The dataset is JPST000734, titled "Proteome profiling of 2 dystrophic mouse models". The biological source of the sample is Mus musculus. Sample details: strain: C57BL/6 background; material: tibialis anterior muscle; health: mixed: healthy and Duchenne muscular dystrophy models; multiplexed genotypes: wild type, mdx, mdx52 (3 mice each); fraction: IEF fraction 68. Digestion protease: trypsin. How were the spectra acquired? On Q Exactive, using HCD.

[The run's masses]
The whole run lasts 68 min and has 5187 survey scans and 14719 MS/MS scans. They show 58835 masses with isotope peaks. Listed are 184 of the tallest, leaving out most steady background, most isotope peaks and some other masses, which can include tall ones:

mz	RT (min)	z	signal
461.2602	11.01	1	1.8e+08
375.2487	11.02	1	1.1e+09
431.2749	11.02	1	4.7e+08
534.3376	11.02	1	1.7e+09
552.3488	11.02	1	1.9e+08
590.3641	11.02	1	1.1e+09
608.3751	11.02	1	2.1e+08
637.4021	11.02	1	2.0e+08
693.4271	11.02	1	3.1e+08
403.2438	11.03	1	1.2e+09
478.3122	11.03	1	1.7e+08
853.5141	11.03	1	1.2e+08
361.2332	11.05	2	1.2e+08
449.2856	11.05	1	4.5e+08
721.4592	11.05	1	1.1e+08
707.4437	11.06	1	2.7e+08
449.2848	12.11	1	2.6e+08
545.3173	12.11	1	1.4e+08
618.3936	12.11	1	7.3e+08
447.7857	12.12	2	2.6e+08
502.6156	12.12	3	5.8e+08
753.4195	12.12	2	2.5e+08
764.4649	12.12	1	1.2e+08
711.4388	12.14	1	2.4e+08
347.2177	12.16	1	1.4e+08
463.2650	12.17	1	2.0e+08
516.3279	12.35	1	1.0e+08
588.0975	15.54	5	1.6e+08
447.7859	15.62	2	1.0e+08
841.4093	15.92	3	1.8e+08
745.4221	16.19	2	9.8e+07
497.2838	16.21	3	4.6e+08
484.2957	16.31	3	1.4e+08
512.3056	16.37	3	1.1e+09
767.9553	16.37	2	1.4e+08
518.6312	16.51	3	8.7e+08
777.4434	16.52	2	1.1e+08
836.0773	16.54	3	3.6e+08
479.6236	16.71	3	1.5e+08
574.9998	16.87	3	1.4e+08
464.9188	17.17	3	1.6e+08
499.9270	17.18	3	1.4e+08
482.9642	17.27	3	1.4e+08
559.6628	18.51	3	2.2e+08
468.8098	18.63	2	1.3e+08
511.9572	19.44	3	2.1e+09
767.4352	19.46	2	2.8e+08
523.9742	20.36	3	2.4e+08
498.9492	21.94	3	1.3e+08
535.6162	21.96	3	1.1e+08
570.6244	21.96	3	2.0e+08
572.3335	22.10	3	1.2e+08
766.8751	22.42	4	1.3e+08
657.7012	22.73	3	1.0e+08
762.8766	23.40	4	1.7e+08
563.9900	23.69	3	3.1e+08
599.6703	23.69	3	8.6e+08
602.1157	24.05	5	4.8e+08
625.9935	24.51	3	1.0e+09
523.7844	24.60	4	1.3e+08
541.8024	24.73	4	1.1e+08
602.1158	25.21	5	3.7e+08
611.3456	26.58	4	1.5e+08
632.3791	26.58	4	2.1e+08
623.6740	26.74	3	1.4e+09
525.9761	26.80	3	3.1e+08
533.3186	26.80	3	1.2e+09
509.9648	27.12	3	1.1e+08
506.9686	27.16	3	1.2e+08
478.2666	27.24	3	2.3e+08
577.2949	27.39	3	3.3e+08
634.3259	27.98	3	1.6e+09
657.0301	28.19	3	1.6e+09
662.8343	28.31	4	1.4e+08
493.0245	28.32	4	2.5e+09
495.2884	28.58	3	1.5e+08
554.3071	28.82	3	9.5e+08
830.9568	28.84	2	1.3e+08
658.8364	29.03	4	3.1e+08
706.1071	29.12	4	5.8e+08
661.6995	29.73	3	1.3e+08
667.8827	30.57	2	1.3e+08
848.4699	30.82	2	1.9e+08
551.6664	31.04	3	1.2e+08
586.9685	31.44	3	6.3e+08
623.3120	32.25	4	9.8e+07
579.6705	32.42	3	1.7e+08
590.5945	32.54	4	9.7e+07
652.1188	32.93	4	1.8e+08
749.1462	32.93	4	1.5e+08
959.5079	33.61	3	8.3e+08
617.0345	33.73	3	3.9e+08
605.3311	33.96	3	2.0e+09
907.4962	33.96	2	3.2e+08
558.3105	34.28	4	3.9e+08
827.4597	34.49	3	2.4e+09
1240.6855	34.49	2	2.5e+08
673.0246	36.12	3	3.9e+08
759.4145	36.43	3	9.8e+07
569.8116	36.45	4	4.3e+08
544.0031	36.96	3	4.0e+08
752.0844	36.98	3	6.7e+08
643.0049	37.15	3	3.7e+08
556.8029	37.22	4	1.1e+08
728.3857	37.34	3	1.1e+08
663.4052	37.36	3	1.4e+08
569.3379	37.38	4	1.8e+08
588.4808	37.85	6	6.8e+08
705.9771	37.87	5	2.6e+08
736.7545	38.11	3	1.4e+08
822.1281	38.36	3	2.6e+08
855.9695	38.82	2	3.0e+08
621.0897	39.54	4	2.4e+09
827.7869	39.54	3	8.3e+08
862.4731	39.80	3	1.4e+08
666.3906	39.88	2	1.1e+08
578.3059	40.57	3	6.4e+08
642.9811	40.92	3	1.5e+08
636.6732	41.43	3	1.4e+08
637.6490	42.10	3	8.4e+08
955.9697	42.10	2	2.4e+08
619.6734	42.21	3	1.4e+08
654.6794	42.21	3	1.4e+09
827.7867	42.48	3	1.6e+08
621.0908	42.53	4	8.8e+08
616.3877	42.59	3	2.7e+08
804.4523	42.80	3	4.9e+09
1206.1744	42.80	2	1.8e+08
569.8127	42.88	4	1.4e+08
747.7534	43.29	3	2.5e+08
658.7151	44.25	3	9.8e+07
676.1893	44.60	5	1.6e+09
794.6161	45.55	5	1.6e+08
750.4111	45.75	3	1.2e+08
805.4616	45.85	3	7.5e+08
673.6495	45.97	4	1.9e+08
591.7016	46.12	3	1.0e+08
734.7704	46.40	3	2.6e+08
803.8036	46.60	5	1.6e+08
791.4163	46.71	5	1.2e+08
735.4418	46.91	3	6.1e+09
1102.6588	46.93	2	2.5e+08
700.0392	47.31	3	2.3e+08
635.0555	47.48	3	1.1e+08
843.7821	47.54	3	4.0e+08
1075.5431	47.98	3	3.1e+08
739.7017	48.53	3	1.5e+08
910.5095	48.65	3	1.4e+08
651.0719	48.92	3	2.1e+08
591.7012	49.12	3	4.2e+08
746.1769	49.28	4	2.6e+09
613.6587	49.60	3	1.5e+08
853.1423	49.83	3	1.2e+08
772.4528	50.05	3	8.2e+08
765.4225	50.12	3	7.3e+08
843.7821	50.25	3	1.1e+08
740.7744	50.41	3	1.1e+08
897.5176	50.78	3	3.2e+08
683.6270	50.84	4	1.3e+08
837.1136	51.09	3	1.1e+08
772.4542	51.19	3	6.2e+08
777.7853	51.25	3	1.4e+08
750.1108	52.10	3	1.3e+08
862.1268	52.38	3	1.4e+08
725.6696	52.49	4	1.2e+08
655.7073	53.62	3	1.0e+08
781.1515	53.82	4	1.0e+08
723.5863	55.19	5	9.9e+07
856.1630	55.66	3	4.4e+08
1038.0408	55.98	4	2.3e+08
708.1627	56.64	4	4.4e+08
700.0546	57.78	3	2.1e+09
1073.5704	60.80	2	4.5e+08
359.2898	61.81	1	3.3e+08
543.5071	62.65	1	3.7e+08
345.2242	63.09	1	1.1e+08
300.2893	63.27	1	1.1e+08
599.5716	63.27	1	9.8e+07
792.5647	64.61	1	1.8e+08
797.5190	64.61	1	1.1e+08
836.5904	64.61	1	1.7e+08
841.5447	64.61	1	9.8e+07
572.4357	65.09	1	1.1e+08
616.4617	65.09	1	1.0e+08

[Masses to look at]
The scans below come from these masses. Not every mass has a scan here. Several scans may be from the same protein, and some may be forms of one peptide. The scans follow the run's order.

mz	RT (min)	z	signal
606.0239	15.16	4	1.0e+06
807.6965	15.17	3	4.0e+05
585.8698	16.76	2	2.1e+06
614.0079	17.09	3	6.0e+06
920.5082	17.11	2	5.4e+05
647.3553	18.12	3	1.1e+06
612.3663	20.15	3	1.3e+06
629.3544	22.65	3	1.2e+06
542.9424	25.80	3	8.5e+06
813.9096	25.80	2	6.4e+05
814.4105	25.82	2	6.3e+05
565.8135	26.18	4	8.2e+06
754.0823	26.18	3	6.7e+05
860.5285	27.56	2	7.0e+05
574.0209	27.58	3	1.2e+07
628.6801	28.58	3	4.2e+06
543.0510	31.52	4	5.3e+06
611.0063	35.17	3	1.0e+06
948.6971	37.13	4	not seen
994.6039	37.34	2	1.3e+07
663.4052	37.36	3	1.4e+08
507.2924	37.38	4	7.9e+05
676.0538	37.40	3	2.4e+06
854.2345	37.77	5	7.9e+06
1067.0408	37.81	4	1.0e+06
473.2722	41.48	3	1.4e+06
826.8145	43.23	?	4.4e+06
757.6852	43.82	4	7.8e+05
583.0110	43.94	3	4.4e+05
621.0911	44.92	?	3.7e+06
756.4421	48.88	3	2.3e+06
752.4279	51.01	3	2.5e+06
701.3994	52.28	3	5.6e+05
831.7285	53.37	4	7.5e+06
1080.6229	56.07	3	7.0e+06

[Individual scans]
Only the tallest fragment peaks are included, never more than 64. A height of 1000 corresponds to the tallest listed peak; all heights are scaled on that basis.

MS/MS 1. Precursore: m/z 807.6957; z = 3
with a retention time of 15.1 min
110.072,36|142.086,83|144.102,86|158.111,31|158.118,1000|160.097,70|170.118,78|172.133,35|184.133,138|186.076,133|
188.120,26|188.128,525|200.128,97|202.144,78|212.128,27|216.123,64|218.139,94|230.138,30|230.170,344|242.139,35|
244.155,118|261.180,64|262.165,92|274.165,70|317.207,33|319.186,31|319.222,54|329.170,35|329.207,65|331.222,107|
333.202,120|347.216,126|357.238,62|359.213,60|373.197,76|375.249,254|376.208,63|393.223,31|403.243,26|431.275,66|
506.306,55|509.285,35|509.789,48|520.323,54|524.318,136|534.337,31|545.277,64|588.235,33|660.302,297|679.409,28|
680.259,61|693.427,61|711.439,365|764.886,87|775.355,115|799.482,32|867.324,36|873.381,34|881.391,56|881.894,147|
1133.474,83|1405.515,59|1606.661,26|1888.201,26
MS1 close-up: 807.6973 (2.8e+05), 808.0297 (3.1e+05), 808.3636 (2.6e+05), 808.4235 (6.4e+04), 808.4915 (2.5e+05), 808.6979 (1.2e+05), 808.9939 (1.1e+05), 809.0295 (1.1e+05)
Proposed sequence: [TMT6plex]-EGEDK[TMT6plex]PC[Carbamidomethyl]SGHGEC[Carbamidomethyl]QC[Carbamidomethyl]GR
Reliability: probable, 90%
Could also be: none
Peak assignments: 110.072 H immonium, 230.170 cleaved tag, 331.222 a1+, 359.213 b1+, 509.285 b5++, 545.277 b3+, 660.302 b4+, 680.259 y5+, 881.391 y13++

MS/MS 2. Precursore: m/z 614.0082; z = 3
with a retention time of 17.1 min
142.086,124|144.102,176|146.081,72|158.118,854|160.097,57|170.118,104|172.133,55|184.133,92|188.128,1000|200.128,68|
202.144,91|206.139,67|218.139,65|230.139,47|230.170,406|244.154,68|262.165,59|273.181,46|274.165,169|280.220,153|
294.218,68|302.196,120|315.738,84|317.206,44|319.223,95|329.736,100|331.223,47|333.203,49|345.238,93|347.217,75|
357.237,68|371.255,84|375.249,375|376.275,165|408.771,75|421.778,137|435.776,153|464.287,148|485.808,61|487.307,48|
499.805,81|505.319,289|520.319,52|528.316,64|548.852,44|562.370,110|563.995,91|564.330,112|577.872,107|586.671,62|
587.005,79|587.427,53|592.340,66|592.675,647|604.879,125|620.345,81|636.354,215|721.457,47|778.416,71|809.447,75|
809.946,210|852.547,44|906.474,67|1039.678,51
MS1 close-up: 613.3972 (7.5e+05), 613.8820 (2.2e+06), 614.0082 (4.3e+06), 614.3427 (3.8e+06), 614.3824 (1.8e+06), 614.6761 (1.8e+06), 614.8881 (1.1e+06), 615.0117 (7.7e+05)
Proposed sequence: [TMT6plex]-K[TMT6plex]AM[Oxidation]EGAGTDEK[TMT6plex]
Reliability: probable, 90%
Could also be: none
Peak assignments: 230.170 cleaved tag, 244.154 y2-H2O++, 294.218 b1++, 329.736 b2++, 376.275 y1+, 487.307 y2-H2O+, 505.319 y2+, 587.427 b1+, 592.675 prec-CH4SO+++, 620.345 y3+, 778.416 y5+, 906.474 y7+

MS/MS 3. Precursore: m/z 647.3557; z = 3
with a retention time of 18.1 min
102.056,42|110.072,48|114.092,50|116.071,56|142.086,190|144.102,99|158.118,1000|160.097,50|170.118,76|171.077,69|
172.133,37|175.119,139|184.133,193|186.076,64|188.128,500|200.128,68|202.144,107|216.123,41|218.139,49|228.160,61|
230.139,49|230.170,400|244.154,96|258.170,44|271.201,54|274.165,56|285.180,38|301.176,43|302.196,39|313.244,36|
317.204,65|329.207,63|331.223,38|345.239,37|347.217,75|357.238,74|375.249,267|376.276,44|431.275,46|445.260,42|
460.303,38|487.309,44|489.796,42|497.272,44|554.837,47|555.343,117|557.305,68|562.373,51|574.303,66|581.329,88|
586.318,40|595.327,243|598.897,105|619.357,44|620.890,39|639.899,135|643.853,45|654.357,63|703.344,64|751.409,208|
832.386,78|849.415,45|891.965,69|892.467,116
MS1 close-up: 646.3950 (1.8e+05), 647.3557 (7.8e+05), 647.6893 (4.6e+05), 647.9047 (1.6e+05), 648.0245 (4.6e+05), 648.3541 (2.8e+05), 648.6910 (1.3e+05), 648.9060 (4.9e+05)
Proposed sequence: [TMT6plex]-SQEEEK[TMT6plex]PPPPSTR
Reliability: confident, 99%
Could also be: none
Peak assignments: 102.056 E immonium, 175.119 y1+, 230.170 cleaved tag, 317.204 b1+, 445.260 b2+, 554.837 y8++, 557.305 y5+, 574.303 b3+, 586.318 b6-H2O++, 595.327 b6++, 619.357 y9++, 643.853 b7++, 654.357 y6+, 703.344 b4+, 751.409 y7+, 832.386 b5+

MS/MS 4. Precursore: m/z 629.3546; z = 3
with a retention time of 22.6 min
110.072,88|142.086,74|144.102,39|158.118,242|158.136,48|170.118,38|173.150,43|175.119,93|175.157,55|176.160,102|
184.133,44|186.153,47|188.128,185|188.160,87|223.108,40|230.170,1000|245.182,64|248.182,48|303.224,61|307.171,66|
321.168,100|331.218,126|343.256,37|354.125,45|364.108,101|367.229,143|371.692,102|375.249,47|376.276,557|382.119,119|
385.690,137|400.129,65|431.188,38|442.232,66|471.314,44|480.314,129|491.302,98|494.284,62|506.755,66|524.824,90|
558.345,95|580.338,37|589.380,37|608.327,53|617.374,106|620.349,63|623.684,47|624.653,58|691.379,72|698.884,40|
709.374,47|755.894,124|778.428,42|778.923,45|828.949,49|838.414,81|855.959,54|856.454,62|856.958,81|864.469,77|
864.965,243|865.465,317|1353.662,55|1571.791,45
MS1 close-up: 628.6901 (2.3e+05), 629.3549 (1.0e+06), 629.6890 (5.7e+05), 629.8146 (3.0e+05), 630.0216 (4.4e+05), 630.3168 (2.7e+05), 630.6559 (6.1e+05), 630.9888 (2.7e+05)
Proposed sequence: [TMT6plex]-TYNTEK[TMT6plex]AEDK[TMT6plex]
Reliability: confident, 99%
Could also be: none
Peak assignments: 230.170 cleaved tag, 303.224 a1+, 331.218 b1+, 376.276 y1+, 491.302 y2+, 494.284 b2+, 524.824 y5++, 558.345 internal EK[TMT6plex]A, 608.327 b3+, 620.349 y3+, 623.684 prec-NH3+++, 691.379 y4+, 709.374 b4+, 755.894 b9++, 778.428 y9++, 778.923 y9++ isotope, 838.414 b5+

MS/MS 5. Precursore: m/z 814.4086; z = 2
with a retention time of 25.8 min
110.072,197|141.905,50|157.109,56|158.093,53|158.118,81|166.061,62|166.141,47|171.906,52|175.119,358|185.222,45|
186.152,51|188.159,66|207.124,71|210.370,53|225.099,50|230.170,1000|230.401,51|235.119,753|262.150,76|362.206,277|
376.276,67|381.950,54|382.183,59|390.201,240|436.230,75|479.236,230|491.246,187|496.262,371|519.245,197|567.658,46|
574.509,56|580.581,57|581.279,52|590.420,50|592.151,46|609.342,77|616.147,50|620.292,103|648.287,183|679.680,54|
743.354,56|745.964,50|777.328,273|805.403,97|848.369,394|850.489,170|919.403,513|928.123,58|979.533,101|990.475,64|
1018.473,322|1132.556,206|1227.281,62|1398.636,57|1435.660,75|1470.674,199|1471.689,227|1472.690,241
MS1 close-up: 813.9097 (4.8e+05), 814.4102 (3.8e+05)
Proposed sequence: [TMT6plex]-C[Carbamidomethyl]EEEAAVLPHSR as its M+1 isotope
Reliability: confident, 99%
Could also be: none
Peak assignments: 110.072 H immonium, 157.109 y1-H2O+, 158.093 y1-NH3+, 175.119 y1+, 207.124 internal PH-CO, 225.099 internal HS, 230.170 cleaved tag, 235.119 internal PH, 262.150 y2+, 362.206 a1+, 382.183 y3-NH3+, 390.201 b1+, 479.236 y4-NH3+, 491.246 a2+, 496.262 y4+, 519.245 b2+, 609.342 y5+, 620.292 a3+, 648.287 b3+, 777.328 b4+, 805.403 prec-NH3++, 848.369 b5+, 850.489 y8+, 919.403 b6+, 979.533 y9+, 990.475 a7+, 1018.473 b7+

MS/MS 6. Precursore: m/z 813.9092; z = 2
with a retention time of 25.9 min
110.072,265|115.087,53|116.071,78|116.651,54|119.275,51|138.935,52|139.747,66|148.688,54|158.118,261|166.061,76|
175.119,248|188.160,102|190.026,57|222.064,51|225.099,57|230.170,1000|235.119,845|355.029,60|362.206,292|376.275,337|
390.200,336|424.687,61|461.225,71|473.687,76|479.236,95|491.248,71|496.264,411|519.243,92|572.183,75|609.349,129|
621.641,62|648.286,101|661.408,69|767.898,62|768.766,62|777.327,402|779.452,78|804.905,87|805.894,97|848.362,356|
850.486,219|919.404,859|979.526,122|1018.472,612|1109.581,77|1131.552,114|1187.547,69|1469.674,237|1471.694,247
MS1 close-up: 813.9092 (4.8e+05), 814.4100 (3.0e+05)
Proposed sequence: [TMT6plex]-C[Carbamidomethyl]EEEAAVLPHSR
Reliability: confident, 99%
Could also be: none
Peak assignments: 110.072 H immonium, 175.119 y1+, 225.099 internal HS, 230.170 cleaved tag, 235.119 internal PH, 362.206 a1+, 390.200 b1+, 479.236 y4-NH3+, 491.248 a2+, 496.264 y4+, 519.243 b2+, 609.349 y5+, 648.286 b3+, 777.327 b4+, 779.452 y7+, 804.905 prec-H2O++, 848.362 b5+, 850.486 y8+, 919.404 b6+, 979.526 y9+, 1018.472 b7+, 1131.552 b8+

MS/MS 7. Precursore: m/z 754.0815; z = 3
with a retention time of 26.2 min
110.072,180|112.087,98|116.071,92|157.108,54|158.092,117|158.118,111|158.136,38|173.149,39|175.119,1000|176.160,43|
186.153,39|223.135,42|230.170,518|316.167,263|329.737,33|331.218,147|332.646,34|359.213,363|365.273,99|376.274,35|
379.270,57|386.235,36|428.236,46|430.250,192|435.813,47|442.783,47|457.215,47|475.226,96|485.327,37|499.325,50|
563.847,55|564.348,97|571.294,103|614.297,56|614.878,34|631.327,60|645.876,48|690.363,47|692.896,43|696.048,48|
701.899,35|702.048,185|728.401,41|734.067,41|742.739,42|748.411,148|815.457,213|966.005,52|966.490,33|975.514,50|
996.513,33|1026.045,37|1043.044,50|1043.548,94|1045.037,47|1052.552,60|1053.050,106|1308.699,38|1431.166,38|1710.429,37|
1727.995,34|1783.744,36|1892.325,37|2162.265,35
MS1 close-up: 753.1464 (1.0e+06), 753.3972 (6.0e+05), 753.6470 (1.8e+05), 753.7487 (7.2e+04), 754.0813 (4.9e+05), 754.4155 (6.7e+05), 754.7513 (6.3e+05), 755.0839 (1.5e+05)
Proposed sequence: [TMT6plex]-EAPK[TMT6plex]IETSSLDGENRR
Reliability: confident, 99%
Could also be: none
Peak assignments: 112.087 R-NH3 immonium, 157.108 y1-H2O+, 158.092 y1-NH3+, 175.119 y1+, 223.135 y3++, 230.170 cleaved tag, 316.167 y5++, 331.218 y2+, 359.213 b1+, 428.236 y3-NH3+, 430.250 b2+, 442.783 b4++, 457.215 internal GENR, 499.325 b5++, 563.847 b6++, 614.297 y5-NH3+, 631.327 y5+, 692.896 b9-NH3++, 748.411 prec-NH3+++, 815.457 b11++

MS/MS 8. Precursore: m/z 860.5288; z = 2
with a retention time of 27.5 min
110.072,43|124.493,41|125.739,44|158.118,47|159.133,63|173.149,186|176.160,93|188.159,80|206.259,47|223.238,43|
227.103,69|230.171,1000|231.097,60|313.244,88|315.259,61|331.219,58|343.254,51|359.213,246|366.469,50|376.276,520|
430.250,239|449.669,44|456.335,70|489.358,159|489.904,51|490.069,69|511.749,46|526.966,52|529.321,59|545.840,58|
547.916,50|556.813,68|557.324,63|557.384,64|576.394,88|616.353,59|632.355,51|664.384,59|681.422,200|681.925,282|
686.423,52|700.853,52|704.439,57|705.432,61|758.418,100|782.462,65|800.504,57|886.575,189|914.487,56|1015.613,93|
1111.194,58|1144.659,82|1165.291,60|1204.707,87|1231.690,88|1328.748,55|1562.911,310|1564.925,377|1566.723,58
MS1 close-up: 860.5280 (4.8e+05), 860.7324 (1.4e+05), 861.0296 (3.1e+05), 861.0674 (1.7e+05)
Proposed sequence: [TMT6plex]-EAVK[TMT6plex]EESIK[TMT6plex]
Reliability: confident, 99%
Could also be: none
Peak assignments: 230.171 cleaved tag, 331.219 a1+, 359.213 b1+, 376.276 y1+, 430.250 b2+, 489.358 y2+, 529.321 b3+, 576.394 y3+, 616.353 b7++, 664.384 b8-NH3++, 681.422 y8++, 681.925 y8++ isotope, 705.432 y4+, 886.575 b4+, 1015.613 b5+, 1144.659 b6+, 1231.690 b7+

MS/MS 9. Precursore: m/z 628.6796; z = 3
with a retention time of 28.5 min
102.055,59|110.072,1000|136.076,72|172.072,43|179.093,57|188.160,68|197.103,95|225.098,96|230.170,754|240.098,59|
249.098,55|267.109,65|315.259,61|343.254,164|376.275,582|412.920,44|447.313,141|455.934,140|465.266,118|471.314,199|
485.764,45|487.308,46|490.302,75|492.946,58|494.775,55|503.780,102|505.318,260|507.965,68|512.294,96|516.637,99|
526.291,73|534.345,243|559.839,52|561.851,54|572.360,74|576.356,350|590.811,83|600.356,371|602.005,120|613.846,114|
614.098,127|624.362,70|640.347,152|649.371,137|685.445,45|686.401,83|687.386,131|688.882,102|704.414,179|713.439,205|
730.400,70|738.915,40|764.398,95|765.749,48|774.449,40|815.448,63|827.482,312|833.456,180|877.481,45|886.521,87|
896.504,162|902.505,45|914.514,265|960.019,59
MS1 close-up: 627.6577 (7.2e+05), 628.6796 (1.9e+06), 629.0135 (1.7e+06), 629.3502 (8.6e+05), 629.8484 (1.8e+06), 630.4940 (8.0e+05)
Proposed sequence: [TMT6plex]-LQELNSHEQAEK[TMT6plex]
Reliability: confident, 99%
Could also be: none
Peak assignments: 102.055 E immonium, 110.072 H immonium, 197.103 internal SH-CO, 225.098 internal SH, 230.170 cleaved tag, 249.098 internal HE-H2O, 267.109 internal HE, 315.259 a1+, 343.254 b1+, 376.275 y1+, 471.314 b2+, 485.764 y6++, 487.308 y2-H2O+, 505.318 y2+, 526.291 b7++, 572.360 a3+, 576.356 y3+, 590.811 b8++, 600.356 b3+, 685.445 a4+, 686.401 y4-H2O+, 687.386 y4-NH3+, 704.414 y4+, 713.439 b4+, 815.448 y5-H2O+, 827.482 b5+, 833.456 y5+, 886.521 a6+, 896.504 b6-H2O+, 914.514 b6+

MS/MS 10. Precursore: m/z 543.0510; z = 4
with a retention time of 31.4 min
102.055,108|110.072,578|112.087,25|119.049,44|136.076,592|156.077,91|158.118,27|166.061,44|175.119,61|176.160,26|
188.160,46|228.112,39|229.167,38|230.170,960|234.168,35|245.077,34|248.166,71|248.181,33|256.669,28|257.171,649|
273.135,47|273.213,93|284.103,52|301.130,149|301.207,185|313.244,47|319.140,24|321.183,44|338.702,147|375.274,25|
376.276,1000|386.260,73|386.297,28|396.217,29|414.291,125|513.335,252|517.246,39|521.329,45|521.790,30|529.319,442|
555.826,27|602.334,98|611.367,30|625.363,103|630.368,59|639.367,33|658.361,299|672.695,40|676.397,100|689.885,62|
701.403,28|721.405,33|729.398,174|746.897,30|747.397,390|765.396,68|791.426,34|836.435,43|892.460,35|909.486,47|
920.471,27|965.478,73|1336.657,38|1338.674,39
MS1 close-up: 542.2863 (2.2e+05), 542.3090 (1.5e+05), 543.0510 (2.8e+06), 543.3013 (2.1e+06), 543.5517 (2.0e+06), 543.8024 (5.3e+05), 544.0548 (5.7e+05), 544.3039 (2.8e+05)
Proposed sequence: [TMT6plex]-AIN[Deamidated]EAYK[TMT6plex]EDYHK[TMT6plex]
Reliability: confident, 99%
Could also be: none
Peak assignments: 102.055 E immonium, 110.072 H immonium, 136.076 Y immonium, 230.170 cleaved tag, 245.077 internal N[Deamidated]E, 257.171 y2++, 273.135 internal YH-CO, 273.213 a1+, 301.130 internal YH, 301.207 b1+, 338.702 y3++, 376.276 y1+, 386.297 a2+, 396.217 y4++, 414.291 b2+, 513.335 y2+, 521.329 internal YK[TMT6plex], 529.319 b3+, 602.334 internal K[TMT6plex]ED, 625.363 b7++, 630.368 a4+, 639.367 y6++, 658.361 b4+, 676.397 y3+, 689.885 b8++, 701.403 a5+, 721.405 internal EAYK[TMT6plex], 729.398 b5+, 747.397 b9++, 765.396 internal YK[TMT6plex]ED, 791.426 y4+, 892.460 b6+, 920.471 y5+

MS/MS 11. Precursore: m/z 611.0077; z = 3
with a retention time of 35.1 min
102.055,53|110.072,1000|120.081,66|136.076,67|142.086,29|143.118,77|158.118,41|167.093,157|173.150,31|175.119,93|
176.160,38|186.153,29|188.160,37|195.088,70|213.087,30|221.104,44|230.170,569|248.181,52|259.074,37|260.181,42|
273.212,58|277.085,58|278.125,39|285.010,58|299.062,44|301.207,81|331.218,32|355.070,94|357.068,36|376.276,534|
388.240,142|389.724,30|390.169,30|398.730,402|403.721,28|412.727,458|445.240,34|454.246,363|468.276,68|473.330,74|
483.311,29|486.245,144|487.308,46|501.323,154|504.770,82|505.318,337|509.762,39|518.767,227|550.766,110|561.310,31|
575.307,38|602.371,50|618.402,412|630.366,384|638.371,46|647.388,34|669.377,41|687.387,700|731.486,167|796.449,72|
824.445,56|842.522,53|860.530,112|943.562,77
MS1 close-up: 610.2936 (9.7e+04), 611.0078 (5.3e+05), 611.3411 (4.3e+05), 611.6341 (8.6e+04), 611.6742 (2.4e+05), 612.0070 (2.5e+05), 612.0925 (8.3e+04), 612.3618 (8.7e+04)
Proposed sequence: [TMT6plex]-ASLEGHM[Oxidation]EILEK[TMT6plex]
Reliability: confident, 99%
Could also be: none
Peak assignments: 102.055 E immonium, 110.072 H immonium, 167.093 internal GH-CO, 195.088 internal GH, 230.170 cleaved tag, 259.074 internal M[Oxidation]E-H2O, 273.212 a1+, 277.085 internal M[Oxidation]E, 301.207 b1+, 376.276 y1+, 388.240 b2+, 390.169 internal M[Oxidation]EI, 403.721 b6-H2O++, 412.727 b6++, 473.330 a3+, 483.311 b3-H2O+, 486.245 b7++, 487.308 y2-H2O+, 501.323 b3+, 505.318 y2+, 550.766 b8++, 602.371 a4+, 618.402 y3+, 630.366 b4+, 669.377 b5-H2O+, 687.387 b5+, 731.486 y4+, 796.449 a6+, 824.445 b6+, 842.522 y5-H2O+, 860.530 y5+, 943.562 y6-CH4SO+

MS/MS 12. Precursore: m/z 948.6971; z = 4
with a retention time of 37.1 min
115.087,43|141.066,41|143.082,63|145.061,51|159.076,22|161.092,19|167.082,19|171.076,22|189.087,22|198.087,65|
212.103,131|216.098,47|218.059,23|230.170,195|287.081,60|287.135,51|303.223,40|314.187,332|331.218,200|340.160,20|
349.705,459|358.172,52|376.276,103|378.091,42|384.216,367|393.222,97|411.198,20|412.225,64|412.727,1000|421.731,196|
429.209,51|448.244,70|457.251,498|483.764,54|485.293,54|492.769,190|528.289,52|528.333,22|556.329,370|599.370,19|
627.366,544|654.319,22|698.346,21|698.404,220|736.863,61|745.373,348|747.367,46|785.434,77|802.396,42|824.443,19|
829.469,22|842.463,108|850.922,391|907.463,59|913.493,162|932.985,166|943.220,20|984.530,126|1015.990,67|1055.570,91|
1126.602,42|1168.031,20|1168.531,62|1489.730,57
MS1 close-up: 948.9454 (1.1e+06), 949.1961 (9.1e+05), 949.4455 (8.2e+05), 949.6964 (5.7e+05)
Proposed sequence: [TMT6plex]-TPGAAASGAAAASEDGSC[Carbamidomethyl]GC[Carbamidomethyl]LPNPGTFEEC[Carbamidomethyl]HRK[TMT6plex]
Reliability: confident, 99%
Could also be: none
Peak assignments: 115.087 internal AA-CO, 141.066 internal AS-H2O, 143.082 internal AA, 145.061 internal SG, 159.076 internal AS, 198.087 internal ASG-H2O, 212.103 internal PN, 216.098 internal ASG, 218.059 internal C[Carbamidomethyl]G, 230.170 cleaved tag, 287.135 internal AASG, 303.223 a1+, 331.218 b1+, 376.276 y1+, 378.091 internal C[Carbamidomethyl]GC[Carbamidomethyl], 485.293 b3+, 528.333 a4+, 556.329 b4+, 599.370 a5+, 627.366 b5+, 698.404 b6+, 736.863 y10-NH3++, 745.373 y10++, 785.434 b7+, 802.396 y11++, 824.443 b8-H2O+, 829.469 y4+, 842.463 b8+, 850.922 y12++, 907.463 y13++, 913.493 b9+, 984.530 b10+, 1015.990 y15++, 1055.570 b11+, 1126.602 b12+, 1168.031 y18++, 1489.730 y10+

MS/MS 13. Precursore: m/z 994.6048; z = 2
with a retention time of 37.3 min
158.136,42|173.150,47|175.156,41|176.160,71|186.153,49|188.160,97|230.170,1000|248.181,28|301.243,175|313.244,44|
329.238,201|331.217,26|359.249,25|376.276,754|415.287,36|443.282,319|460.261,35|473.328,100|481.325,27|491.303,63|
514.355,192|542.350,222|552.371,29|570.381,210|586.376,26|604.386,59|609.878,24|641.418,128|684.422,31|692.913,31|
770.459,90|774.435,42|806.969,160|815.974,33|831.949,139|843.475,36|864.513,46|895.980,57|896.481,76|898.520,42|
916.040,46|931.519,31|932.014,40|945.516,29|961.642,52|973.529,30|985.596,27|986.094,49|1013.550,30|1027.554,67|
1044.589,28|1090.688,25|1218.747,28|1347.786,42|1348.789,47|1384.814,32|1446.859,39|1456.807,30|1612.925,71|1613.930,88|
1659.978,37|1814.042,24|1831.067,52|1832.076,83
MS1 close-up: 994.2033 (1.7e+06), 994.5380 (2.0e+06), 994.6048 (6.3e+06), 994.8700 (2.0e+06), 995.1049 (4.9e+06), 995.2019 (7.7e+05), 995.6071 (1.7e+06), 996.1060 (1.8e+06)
Proposed sequence: [TMT6plex]-VNVVEQEK[TMT6plex]IDK[TMT6plex]
Reliability: confident, 99%
Could also be: none
Peak assignments: 230.170 cleaved tag, 301.243 a1+, 329.238 b1+, 359.249 y1-NH3+, 376.276 y1+, 415.287 a2+, 443.282 b2+, 491.303 y2+, 514.355 a3+, 542.350 b3+, 586.376 y3-H2O+, 604.386 y3+, 609.878 y6++, 641.418 b4+, 692.913 b8++, 770.459 b5+, 806.969 b10++, 898.520 b6+, 961.642 y4+, 985.596 prec-H2O++, 986.094 prec-NH3++, 1027.554 b7+, 1090.688 y5+, 1218.747 y6+, 1347.786 y7+, 1348.789 y7+ isotope, 1384.814 b8+, 1446.859 y8+, 1612.925 b10+, 1613.930 b10+ isotope, 1659.978 y10+

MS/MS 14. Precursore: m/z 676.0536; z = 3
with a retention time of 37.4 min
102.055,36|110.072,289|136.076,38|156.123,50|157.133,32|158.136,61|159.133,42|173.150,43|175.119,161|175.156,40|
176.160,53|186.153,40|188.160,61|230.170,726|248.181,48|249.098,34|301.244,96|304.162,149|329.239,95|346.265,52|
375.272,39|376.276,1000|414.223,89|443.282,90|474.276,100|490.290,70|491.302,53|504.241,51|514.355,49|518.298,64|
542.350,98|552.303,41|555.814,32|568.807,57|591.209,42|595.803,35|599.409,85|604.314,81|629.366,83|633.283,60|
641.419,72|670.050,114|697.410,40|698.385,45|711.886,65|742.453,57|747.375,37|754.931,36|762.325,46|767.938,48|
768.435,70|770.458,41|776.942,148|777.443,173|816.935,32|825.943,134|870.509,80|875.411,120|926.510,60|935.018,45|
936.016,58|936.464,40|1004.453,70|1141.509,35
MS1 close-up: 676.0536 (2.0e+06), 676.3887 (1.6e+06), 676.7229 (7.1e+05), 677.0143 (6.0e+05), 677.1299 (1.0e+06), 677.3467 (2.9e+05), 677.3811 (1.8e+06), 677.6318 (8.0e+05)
Against scan 13, this peptide measures about 37.94 Da heavier. Shared peaks include that scan's b1+, b2+, b3+, b4+, b5+, y1+ and y2+. Moved by the same mass, divided by the ion's charge: that scan's b8++ to 711.886, b10++ to 825.943.
Proposed sequence: [TMT6plex]-VNVVEQEK[TMT6plex]IDK[TMT6plex] plus a calcium ion in place of two protons (+37.947 Da), site not determined
Reliability: probable, 90%
Could also be: none
Peak assignments: 102.055 E immonium, 230.170 cleaved tag, 301.244 a1+, 329.239 b1+, 376.276 y1+, 443.282 b2+, 474.276 y2-NH3+, 491.302 y2+, 514.355 a3+, 542.350 b3+, 555.814 y5-H2O++, 641.419 b4+, 670.050 prec-H2O+++, 711.886 b8++, 768.435 b9++, 770.458 b5+, 816.935 b10-H2O++, 825.943 b10++

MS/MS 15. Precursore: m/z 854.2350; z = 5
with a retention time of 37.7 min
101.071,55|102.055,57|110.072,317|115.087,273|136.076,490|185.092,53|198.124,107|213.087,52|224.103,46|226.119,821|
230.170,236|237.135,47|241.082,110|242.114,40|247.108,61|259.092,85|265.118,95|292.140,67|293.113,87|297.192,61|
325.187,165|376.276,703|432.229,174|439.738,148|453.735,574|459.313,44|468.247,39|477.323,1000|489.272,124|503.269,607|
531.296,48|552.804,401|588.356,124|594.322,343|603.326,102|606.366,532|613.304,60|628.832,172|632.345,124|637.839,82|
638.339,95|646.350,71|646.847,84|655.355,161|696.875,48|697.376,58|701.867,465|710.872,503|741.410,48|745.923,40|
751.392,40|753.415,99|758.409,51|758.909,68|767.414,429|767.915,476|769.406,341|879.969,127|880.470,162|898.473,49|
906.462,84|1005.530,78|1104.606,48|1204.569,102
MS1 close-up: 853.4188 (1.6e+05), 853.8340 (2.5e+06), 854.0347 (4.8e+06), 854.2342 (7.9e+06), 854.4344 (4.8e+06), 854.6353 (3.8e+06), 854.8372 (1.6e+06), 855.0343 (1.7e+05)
Proposed sequence: [TMT6plex]-SDVTHHVVTSQLPQVPSGAGSRPVGEQEEEEYETK[TMT6plex] as its M+2 isotope
Reliability: confident, 98%
Could also be: none
Peak assignments: 101.071 Q immonium, 102.055 E immonium, 110.072 H immonium, 136.076 Y immonium, 185.092 internal PS, 198.124 internal PQ-CO, 224.103 internal PSG-H2O, 226.119 internal PQ, 230.170 cleaved tag, 237.135 internal HV, 241.082 internal EE-H2O, 242.114 internal PSG, 259.092 internal EE, 265.118 internal EY-CO, 293.113 internal EY, 325.187 internal PQV, 376.276 y1+, 432.229 b2+, 453.735 b6++, 459.313 y2-H2O+, 477.323 y2+, 503.269 b7++, 531.296 b3+, 552.804 b8++, 588.356 y3-H2O+, 594.322 b9-H2O++, 603.326 b9++, 606.366 y3+, 632.345 b4+, 637.839 b10-H2O++, 638.339 b10-H2O++ isotope, 646.847 b10++, 701.867 b11-H2O++, 710.872 b11++, 741.410 a5+, 751.392 b5-H2O+, 758.409 b12-H2O++, 758.909 b12-H2O++ isotope, 767.414 b12++, 767.915 b12++ isotope, 769.406 b5+, 879.969 b14++, 880.470 b14++ isotope, 898.473 y5+, 906.462 b6+, 1005.530 b7+, 1104.606 b8+, 1204.569 y20++

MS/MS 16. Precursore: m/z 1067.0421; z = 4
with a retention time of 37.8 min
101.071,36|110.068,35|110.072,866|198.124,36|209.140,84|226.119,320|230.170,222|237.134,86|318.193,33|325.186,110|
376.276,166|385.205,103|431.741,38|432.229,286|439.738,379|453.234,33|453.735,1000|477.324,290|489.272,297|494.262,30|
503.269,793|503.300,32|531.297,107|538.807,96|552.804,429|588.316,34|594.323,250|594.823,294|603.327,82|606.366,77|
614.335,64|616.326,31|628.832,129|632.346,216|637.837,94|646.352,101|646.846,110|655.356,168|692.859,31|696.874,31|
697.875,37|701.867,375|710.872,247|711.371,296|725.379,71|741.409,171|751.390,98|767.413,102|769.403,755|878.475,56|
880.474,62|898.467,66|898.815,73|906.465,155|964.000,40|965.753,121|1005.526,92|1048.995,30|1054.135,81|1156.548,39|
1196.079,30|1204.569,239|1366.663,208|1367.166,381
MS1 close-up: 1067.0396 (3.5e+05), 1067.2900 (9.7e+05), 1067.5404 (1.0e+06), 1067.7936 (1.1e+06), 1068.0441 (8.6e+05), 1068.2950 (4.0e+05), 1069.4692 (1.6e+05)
Proposed sequence: [TMT6plex]-SDVTHHVVTSQLPQVPSGAGSRPVGEQEEEEYETK[TMT6plex]
Reliability: confident, 99%
Could also be: none
Peak assignments: 101.071 Q immonium, 110.072 H immonium, 198.124 internal PQ-CO, 209.140 internal HV-CO, 226.119 internal PQ, 230.170 cleaved tag, 237.134 internal HV, 325.186 internal PQV, 376.276 y1+, 385.205 b5++, 432.229 b2+, 453.735 b6++, 477.324 y2+, 494.262 b7-H2O++, 503.269 b7++, 503.300 a3+, 531.297 b3+, 552.804 b8++, 594.323 b9-H2O++, 594.823 b9-H2O++ isotope, 603.327 b9++, 606.366 y3+, 614.335 b4-H2O+, 632.346 b4+, 637.837 b10-H2O++, 646.846 b10++, 701.867 b11-H2O++, 710.872 b11++, 711.371 b11++ isotope, 741.409 a5+, 751.390 b5-H2O+, 767.413 b12++, 769.403 b5+, 898.467 y5+, 906.465 b6+, 1005.526 b7+, 1156.548 y7+, 1204.569 y20++, 1366.663 y23++, 1367.166 y23++ isotope

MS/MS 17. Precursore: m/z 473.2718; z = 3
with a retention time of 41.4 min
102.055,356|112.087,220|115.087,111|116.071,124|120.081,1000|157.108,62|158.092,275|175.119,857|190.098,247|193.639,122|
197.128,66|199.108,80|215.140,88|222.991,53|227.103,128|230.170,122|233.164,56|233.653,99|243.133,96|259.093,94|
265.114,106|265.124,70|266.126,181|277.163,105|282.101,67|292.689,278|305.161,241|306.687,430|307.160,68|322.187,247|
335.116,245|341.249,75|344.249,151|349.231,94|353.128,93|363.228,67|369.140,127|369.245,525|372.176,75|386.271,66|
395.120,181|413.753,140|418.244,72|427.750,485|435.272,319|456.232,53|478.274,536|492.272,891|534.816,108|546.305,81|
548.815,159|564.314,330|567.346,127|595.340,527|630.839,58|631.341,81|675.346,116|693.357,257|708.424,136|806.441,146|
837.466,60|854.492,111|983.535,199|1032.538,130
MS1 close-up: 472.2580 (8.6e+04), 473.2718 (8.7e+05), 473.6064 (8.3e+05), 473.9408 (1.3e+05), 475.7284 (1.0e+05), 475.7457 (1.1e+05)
Proposed sequence: [TMT6plex]-RPELEEIFR
Reliability: confident, 99%
Could also be: none
Peak assignments: 102.055 E immonium, 112.087 R-NH3 immonium, 120.081 F immonium, 157.108 y1-H2O+, 158.092 y1-NH3+, 175.119 y1+, 193.639 b1++, 199.108 internal PE-CO, 215.140 internal EL-CO, 227.103 internal PE, 230.170 cleaved tag, 233.653 b2-NH3++, 243.133 internal EL, 259.093 internal EE, 305.161 y2-NH3+, 306.687 b3++, 322.187 y2+, 363.228 b4++, 372.176 internal ELE, 386.271 b1+, 418.244 y3-NH3+, 427.750 b5++, 435.272 y3+, 492.272 b6++, 546.305 y4-H2O+, 548.815 b7++, 564.314 y4+, 595.340 b3-NH3+, 675.346 y5-H2O+, 693.357 y5+, 708.424 b4-NH3+, 806.441 y6+, 837.466 b5-NH3+, 854.492 b5+, 983.535 b6+, 1032.538 y8+

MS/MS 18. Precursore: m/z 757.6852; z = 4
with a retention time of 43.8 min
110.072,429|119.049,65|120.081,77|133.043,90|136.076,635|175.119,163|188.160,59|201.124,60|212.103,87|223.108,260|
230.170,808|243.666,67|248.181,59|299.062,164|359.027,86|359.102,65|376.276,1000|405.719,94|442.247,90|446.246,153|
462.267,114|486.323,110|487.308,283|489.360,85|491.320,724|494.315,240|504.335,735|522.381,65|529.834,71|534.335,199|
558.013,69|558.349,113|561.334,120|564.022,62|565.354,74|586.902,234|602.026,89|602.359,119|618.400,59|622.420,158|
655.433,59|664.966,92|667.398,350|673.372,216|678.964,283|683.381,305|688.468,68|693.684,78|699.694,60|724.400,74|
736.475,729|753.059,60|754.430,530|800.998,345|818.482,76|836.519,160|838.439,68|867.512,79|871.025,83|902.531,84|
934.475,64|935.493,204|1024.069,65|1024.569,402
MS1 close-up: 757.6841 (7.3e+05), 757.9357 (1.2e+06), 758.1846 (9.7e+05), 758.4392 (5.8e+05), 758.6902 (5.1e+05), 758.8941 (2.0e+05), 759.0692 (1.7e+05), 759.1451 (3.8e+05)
Proposed sequence: [TMT6plex]-K[TMT6plex]K[TMT6plex]VEALDEAC[Carbamidomethyl]TDLLSYQK[TMT6plex]
Reliability: confident, 99%
Could also be: none
Peak assignments: 133.043 C(cam) immonium, 136.076 Y immonium, 201.124 internal LS, 230.170 cleaved tag, 376.276 y1+, 486.323 y2-H2O+, 487.308 y2-NH3+, 491.320 b7+++, 504.335 y2+, 522.381 b3++, 534.335 b8+++, 558.013 b9+++, 558.349 b9+++ isotope, 586.902 b4++, 622.420 b5++, 667.398 y3+, 678.964 b6++, 683.381 b12+++, 736.475 b7++, 754.430 y4+, 800.998 b8++, 836.519 b9++, 867.512 y5+, 1024.569 b12++

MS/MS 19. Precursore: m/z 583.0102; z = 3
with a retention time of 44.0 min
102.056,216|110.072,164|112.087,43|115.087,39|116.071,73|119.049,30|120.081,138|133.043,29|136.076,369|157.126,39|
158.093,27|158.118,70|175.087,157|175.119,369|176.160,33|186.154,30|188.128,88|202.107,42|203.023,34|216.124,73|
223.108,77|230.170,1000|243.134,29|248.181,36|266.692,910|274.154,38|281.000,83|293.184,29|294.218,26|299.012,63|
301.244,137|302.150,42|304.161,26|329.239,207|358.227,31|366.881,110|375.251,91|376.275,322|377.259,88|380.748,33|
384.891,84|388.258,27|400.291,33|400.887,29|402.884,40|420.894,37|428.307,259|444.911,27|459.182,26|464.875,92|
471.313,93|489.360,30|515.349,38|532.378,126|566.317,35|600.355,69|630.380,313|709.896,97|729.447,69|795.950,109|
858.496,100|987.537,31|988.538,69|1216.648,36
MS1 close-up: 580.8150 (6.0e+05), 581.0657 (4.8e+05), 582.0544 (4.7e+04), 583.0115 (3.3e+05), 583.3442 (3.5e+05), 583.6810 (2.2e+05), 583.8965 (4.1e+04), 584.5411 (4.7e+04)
Proposed sequence: [TMT6plex]-VVW[Oxidation]VEEIDK[TMT6plex]R
Reliability: unlikely, 35%
Could also be: [TMT6plex]-VVW[Oxidation]VEELDK[TMT6plex]R [unlikely, 35%]
Leucine and isoleucine cannot be told apart here.
Peak assignments for the first candidate: 102.056 E immonium, 112.087 R-NH3 immonium, 158.093 y1-NH3+, 175.119 y1+, 230.170 cleaved tag, 266.692 y2++, 301.244 a1+, 329.239 b1+, 380.748 y4++, 428.307 b2+, 515.349 y2-NH3+, 532.378 y2+, 630.380 b3+, 709.896 y9++, 729.447 b4+, 858.496 b5+, 987.537 b6+

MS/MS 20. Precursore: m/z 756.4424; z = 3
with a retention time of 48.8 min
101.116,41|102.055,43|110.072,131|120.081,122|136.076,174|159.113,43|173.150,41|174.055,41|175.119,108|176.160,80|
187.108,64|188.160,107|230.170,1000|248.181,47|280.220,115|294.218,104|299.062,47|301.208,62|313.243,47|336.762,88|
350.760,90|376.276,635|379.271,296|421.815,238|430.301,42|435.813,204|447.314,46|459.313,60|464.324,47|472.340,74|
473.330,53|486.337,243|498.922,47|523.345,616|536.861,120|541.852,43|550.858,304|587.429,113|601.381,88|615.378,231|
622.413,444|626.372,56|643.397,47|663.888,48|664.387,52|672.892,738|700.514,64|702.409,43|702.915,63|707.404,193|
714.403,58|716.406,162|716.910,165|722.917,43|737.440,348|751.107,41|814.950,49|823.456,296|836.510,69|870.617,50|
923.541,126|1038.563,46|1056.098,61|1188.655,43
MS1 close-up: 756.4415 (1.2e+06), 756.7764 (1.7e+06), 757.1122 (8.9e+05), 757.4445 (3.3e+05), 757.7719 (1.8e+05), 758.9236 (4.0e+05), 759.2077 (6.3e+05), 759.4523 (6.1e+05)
Proposed sequence: [TMT6plex]-K[TMT6plex]LGLTEEDSVDVFK[TMT6plex]
Reliability: likely, 75%
Could also be: none
Peak assignments: 102.055 E immonium, 120.081 F immonium, 159.113 internal SV-CO, 187.108 internal SV, 230.170 cleaved tag, 294.218 b1++, 350.760 b2++, 376.276 y1+, 379.271 b3++, 435.813 b4++, 486.337 b5++, 523.345 y2+, 541.852 b6-H2O++, 550.858 b6++, 587.429 b1+, 615.378 b7++, 622.413 y3+, 663.888 b8-H2O++, 664.387 b8-H2O++ isotope, 672.892 b8++, 700.514 b2+, 707.404 b9-H2O++, 716.406 b9++, 716.910 b9++ isotope, 737.440 y4+, 814.950 b11-NH3++, 823.456 b11++, 836.510 y5+, 870.617 b4+, 923.541 y6+, 1038.563 y7+

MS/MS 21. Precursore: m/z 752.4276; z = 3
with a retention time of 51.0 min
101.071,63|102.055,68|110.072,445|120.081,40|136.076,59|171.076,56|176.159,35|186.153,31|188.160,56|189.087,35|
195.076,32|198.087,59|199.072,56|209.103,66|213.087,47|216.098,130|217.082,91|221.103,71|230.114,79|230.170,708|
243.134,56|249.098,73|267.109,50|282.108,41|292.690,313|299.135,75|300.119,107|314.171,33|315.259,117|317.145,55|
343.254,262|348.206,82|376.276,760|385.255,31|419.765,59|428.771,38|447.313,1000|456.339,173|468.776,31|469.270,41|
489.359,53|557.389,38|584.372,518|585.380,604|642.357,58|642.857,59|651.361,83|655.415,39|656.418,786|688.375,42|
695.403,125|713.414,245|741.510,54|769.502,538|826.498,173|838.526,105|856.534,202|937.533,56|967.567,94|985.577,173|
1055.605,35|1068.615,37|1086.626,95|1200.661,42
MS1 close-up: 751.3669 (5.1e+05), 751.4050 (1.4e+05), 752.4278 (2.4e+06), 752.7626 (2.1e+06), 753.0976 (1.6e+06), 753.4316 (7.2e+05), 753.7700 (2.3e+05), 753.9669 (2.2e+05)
Proposed sequence: [TMT6plex]-LLEAISETNTQLEHAK[TMT6plex]
Reliability: confident, 99%
Could also be: none
Peak assignments: 101.071 Q immonium, 102.055 E immonium, 110.072 H immonium, 189.087 internal SE-CO, 198.087 internal TN-H2O, 199.072 internal SE-H2O, 209.103 internal HA, 216.098 internal TN, 217.082 internal SE, 230.114 internal TQ, 230.170 cleaved tag, 243.134 internal LE, 249.098 internal EH-H2O, 267.109 internal EH, 292.690 y3++, 299.135 internal TNT-H2O, 314.171 internal LEA, 315.259 a1+, 317.145 internal TNT, 343.254 b1+, 348.206 y4-H2O++, 376.276 y1+, 447.313 y2+, 456.339 b2+, 468.776 y6-H2O++, 469.270 y6-NH3++, 557.389 a3+, 584.372 y3+, 585.380 b3+, 656.418 b4+, 695.403 y4-H2O+, 713.414 y4+, 741.510 a5+, 769.502 b5+, 826.498 y5+, 838.526 b6-H2O+, 856.534 b6+, 937.533 y6-NH3+, 967.567 b7-H2O+, 985.577 b7+, 1055.605 y7+, 1068.615 b8-H2O+, 1086.626 b8+, 1200.661 b9+

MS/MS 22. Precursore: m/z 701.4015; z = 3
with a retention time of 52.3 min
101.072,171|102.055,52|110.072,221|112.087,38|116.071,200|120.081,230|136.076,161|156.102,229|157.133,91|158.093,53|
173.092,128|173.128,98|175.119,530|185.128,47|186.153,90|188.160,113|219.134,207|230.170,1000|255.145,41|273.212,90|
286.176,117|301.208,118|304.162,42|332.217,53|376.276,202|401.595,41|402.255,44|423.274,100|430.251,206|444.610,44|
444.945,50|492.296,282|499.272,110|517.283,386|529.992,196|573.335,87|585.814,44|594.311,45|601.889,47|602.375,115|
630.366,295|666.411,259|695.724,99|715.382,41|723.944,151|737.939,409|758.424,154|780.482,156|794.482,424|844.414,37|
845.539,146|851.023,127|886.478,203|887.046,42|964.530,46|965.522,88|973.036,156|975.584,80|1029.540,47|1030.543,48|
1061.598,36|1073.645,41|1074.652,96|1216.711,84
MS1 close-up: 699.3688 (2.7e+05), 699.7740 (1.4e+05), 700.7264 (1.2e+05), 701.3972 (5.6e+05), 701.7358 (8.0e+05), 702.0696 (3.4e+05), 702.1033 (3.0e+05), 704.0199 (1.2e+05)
Proposed sequence: [TMT6plex]-AESLQQE[Methyl]VEALK[TMT6plex]ER
Reliability: probable, 90%
Could also be: none
Peak assignments: 101.072 Q immonium, 102.055 E immonium, 112.087 R-NH3 immonium, 158.093 y1-NH3+, 175.119 y1+, 230.170 cleaved tag, 273.212 a1+, 301.208 b1+, 304.162 y2+, 402.255 a2+, 423.274 y5++, 430.251 b2+, 499.272 b3-H2O+, 517.283 b3+, 602.375 a4+, 630.366 b4+, 695.724 prec-NH3+++, 758.424 b5+, 845.539 y5+, 886.478 b6+, 1029.540 b7+, 1030.543 b7+ isotope, 1073.645 y7+, 1216.711 y8+

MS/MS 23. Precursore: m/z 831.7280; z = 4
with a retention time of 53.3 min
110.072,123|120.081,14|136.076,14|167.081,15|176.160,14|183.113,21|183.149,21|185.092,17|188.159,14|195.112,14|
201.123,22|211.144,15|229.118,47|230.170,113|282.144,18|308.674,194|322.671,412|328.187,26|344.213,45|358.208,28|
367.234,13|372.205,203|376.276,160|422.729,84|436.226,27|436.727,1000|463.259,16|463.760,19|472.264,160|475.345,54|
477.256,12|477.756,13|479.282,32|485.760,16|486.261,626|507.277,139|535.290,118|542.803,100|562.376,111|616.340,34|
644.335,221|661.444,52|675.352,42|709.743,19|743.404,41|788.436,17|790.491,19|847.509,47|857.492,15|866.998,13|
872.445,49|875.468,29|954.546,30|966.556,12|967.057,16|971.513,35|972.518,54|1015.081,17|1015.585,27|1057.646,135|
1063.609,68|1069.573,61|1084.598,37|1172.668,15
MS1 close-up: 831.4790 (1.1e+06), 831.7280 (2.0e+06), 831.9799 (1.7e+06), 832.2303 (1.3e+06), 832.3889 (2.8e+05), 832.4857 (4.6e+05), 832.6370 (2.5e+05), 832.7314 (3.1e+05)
Proposed sequence: [TMT6plex]-NYHVEVLIPPSISK[TMT6plex]DDPLGEVSVK[TMT6plex] as its M+1 isotope
Reliability: confident, 99%
Could also be: none
Peak assignments: 110.072 H immonium, 136.076 Y immonium, 167.081 internal PS-H2O, 183.113 internal SI-H2O, 183.149 internal IP-CO, 185.092 internal PS, 195.112 internal PP, 201.123 internal SI, 211.144 internal IP, 229.118 internal VE, 230.170 cleaved tag, 282.144 internal PPS, 322.671 b3++, 328.187 internal VEV, 344.213 b1+, 372.205 b4++, 376.276 y1+, 436.727 b5++, 475.345 y2+, 477.256 b6-H2O++, 477.756 b6-H2O++ isotope, 479.282 a2+, 486.261 b6++, 507.277 b2+, 542.803 b7++, 562.376 y3+, 616.340 a3+, 644.335 b3+, 661.444 y4+, 675.352 internal SK[TMT6plex]DD, 743.404 b4+, 788.436 b17+++, 790.491 y5+, 847.509 y6+, 857.492 y12-H2O++, 872.445 b5+, 966.556 y14++, 967.057 y14++ isotope, 971.513 b6+, 972.518 b6+ isotope, 1015.081 y15++, 1015.585 y15++ isotope, 1057.646 y8+, 1063.609 y16++, 1084.598 b7+, 1172.668 y9+

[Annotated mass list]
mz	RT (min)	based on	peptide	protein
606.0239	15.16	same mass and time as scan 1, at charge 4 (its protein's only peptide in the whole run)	[TMT6plex]-EGEDK[TMT6plex]PC[Carbamidomethyl]SGHGEC[Carbamidomethyl]QC[Carbamidomethyl]GR	Itgb4 (rests on one peptide)
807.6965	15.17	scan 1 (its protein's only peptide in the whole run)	[TMT6plex]-EGEDK[TMT6plex]PC[Carbamidomethyl]SGHGEC[Carbamidomethyl]QC[Carbamidomethyl]GR	Itgb4 (rests on one peptide)
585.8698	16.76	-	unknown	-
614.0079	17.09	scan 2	[TMT6plex]-K[TMT6plex]AM[Oxidation]EGAGTDEK[TMT6plex]	Anxa6
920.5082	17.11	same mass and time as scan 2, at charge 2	[TMT6plex]-K[TMT6plex]AM[Oxidation]EGAGTDEK[TMT6plex]	Anxa6
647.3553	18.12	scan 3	[TMT6plex]-SQEEEK[TMT6plex]PPPPSTR	Alpk3
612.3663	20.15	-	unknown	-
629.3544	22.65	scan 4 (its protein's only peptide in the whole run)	[TMT6plex]-TYNTEK[TMT6plex]AEDK[TMT6plex]	Tm9sf2 (rests on one peptide)
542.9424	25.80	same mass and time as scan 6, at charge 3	[TMT6plex]-C[Carbamidomethyl]EEEAAVLPHSR	Limch1
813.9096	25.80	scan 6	[TMT6plex]-C[Carbamidomethyl]EEEAAVLPHSR	Limch1
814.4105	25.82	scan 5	[TMT6plex]-C[Carbamidomethyl]EEEAAVLPHSR as its M+1 isotope	Limch1
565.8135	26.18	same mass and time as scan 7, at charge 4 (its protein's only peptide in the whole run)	[TMT6plex]-EAPK[TMT6plex]IETSSLDGENRR	Nid2 (rests on one peptide)
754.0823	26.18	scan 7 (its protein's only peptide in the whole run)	[TMT6plex]-EAPK[TMT6plex]IETSSLDGENRR	Nid2 (rests on one peptide)
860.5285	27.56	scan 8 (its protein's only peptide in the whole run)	[TMT6plex]-EAVK[TMT6plex]EESIK[TMT6plex]	Opa1 (rests on one peptide)
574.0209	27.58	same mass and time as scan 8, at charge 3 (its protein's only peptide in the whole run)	[TMT6plex]-EAVK[TMT6plex]EESIK[TMT6plex]	Opa1 (rests on one peptide)
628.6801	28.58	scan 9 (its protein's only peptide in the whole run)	[TMT6plex]-LQELNSHEQAEK[TMT6plex]	Kif16b (rests on one peptide)
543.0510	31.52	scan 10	[TMT6plex]-AIN[Deamidated]EAYK[TMT6plex]EDYHK[TMT6plex]	Anxa6
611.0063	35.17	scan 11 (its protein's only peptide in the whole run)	[TMT6plex]-ASLEGHM[Oxidation]EILEK[TMT6plex]	Ankrd2 (rests on one peptide)
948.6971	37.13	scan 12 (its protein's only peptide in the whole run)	[TMT6plex]-TPGAAASGAAAASEDGSC[Carbamidomethyl]GC[Carbamidomethyl]LPNPGTFEEC[Carbamidomethyl]HRK[TMT6plex]	Tomm40 (rests on one peptide)
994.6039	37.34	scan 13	[TMT6plex]-VNVVEQEK[TMT6plex]IDK[TMT6plex]	Eno1
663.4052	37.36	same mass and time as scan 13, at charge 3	[TMT6plex]-VNVVEQEK[TMT6plex]IDK[TMT6plex]	Eno1
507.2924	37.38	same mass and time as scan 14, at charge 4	[TMT6plex]-VNVVEQEK[TMT6plex]IDK[TMT6plex] + a calcium ion in place of two protons (+37.947 Da) (site open)	Eno1
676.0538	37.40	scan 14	[TMT6plex]-VNVVEQEK[TMT6plex]IDK[TMT6plex] + a calcium ion in place of two protons (+37.947 Da) (site open)	Eno1
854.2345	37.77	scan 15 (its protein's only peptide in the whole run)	[TMT6plex]-SDVTHHVVTSQLPQVPSGAGSRPVGEQEEEEYETK[TMT6plex] as its M+2 isotope	Hectd1 (rests on one peptide)
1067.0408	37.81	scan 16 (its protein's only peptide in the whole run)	[TMT6plex]-SDVTHHVVTSQLPQVPSGAGSRPVGEQEEEEYETK[TMT6plex]	Hectd1 (rests on one peptide)
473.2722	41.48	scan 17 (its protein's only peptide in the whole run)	[TMT6plex]-RPELEEIFR	Plcd3 (rests on one peptide)
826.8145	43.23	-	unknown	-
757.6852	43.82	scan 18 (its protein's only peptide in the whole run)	[TMT6plex]-K[TMT6plex]K[TMT6plex]VEALDEAC[Carbamidomethyl]TDLLSYQK[TMT6plex]	Phka1 (rests on one peptide)
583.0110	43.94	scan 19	[TMT6plex]-VVW[Oxidation]VEEIDK[TMT6plex]R (only a guess)	Ddx3x (or a close relative), if the peptide is right
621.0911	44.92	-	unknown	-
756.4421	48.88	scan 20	[TMT6plex]-K[TMT6plex]LGLTEEDSVDVFK[TMT6plex] (uncertain)	-
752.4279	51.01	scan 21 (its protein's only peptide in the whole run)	[TMT6plex]-LLEAISETNTQLEHAK[TMT6plex]	Akap9 (rests on one peptide)
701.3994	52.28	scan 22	[TMT6plex]-AESLQQE[Methyl]VEALK[TMT6plex]ER	Dctn1
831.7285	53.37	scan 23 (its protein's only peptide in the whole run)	[TMT6plex]-NYHVEVLIPPSISK[TMT6plex]DDPLGEVSVK[TMT6plex] as its M+1 isotope	Hmcn2 (rests on one peptide)
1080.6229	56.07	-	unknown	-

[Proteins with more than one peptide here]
- Scans 2 and 10: 2 peptides of Annexin A6 (Anxa6, P14824). These scans cover residues 446-456 and 472-483 of its 673 residues.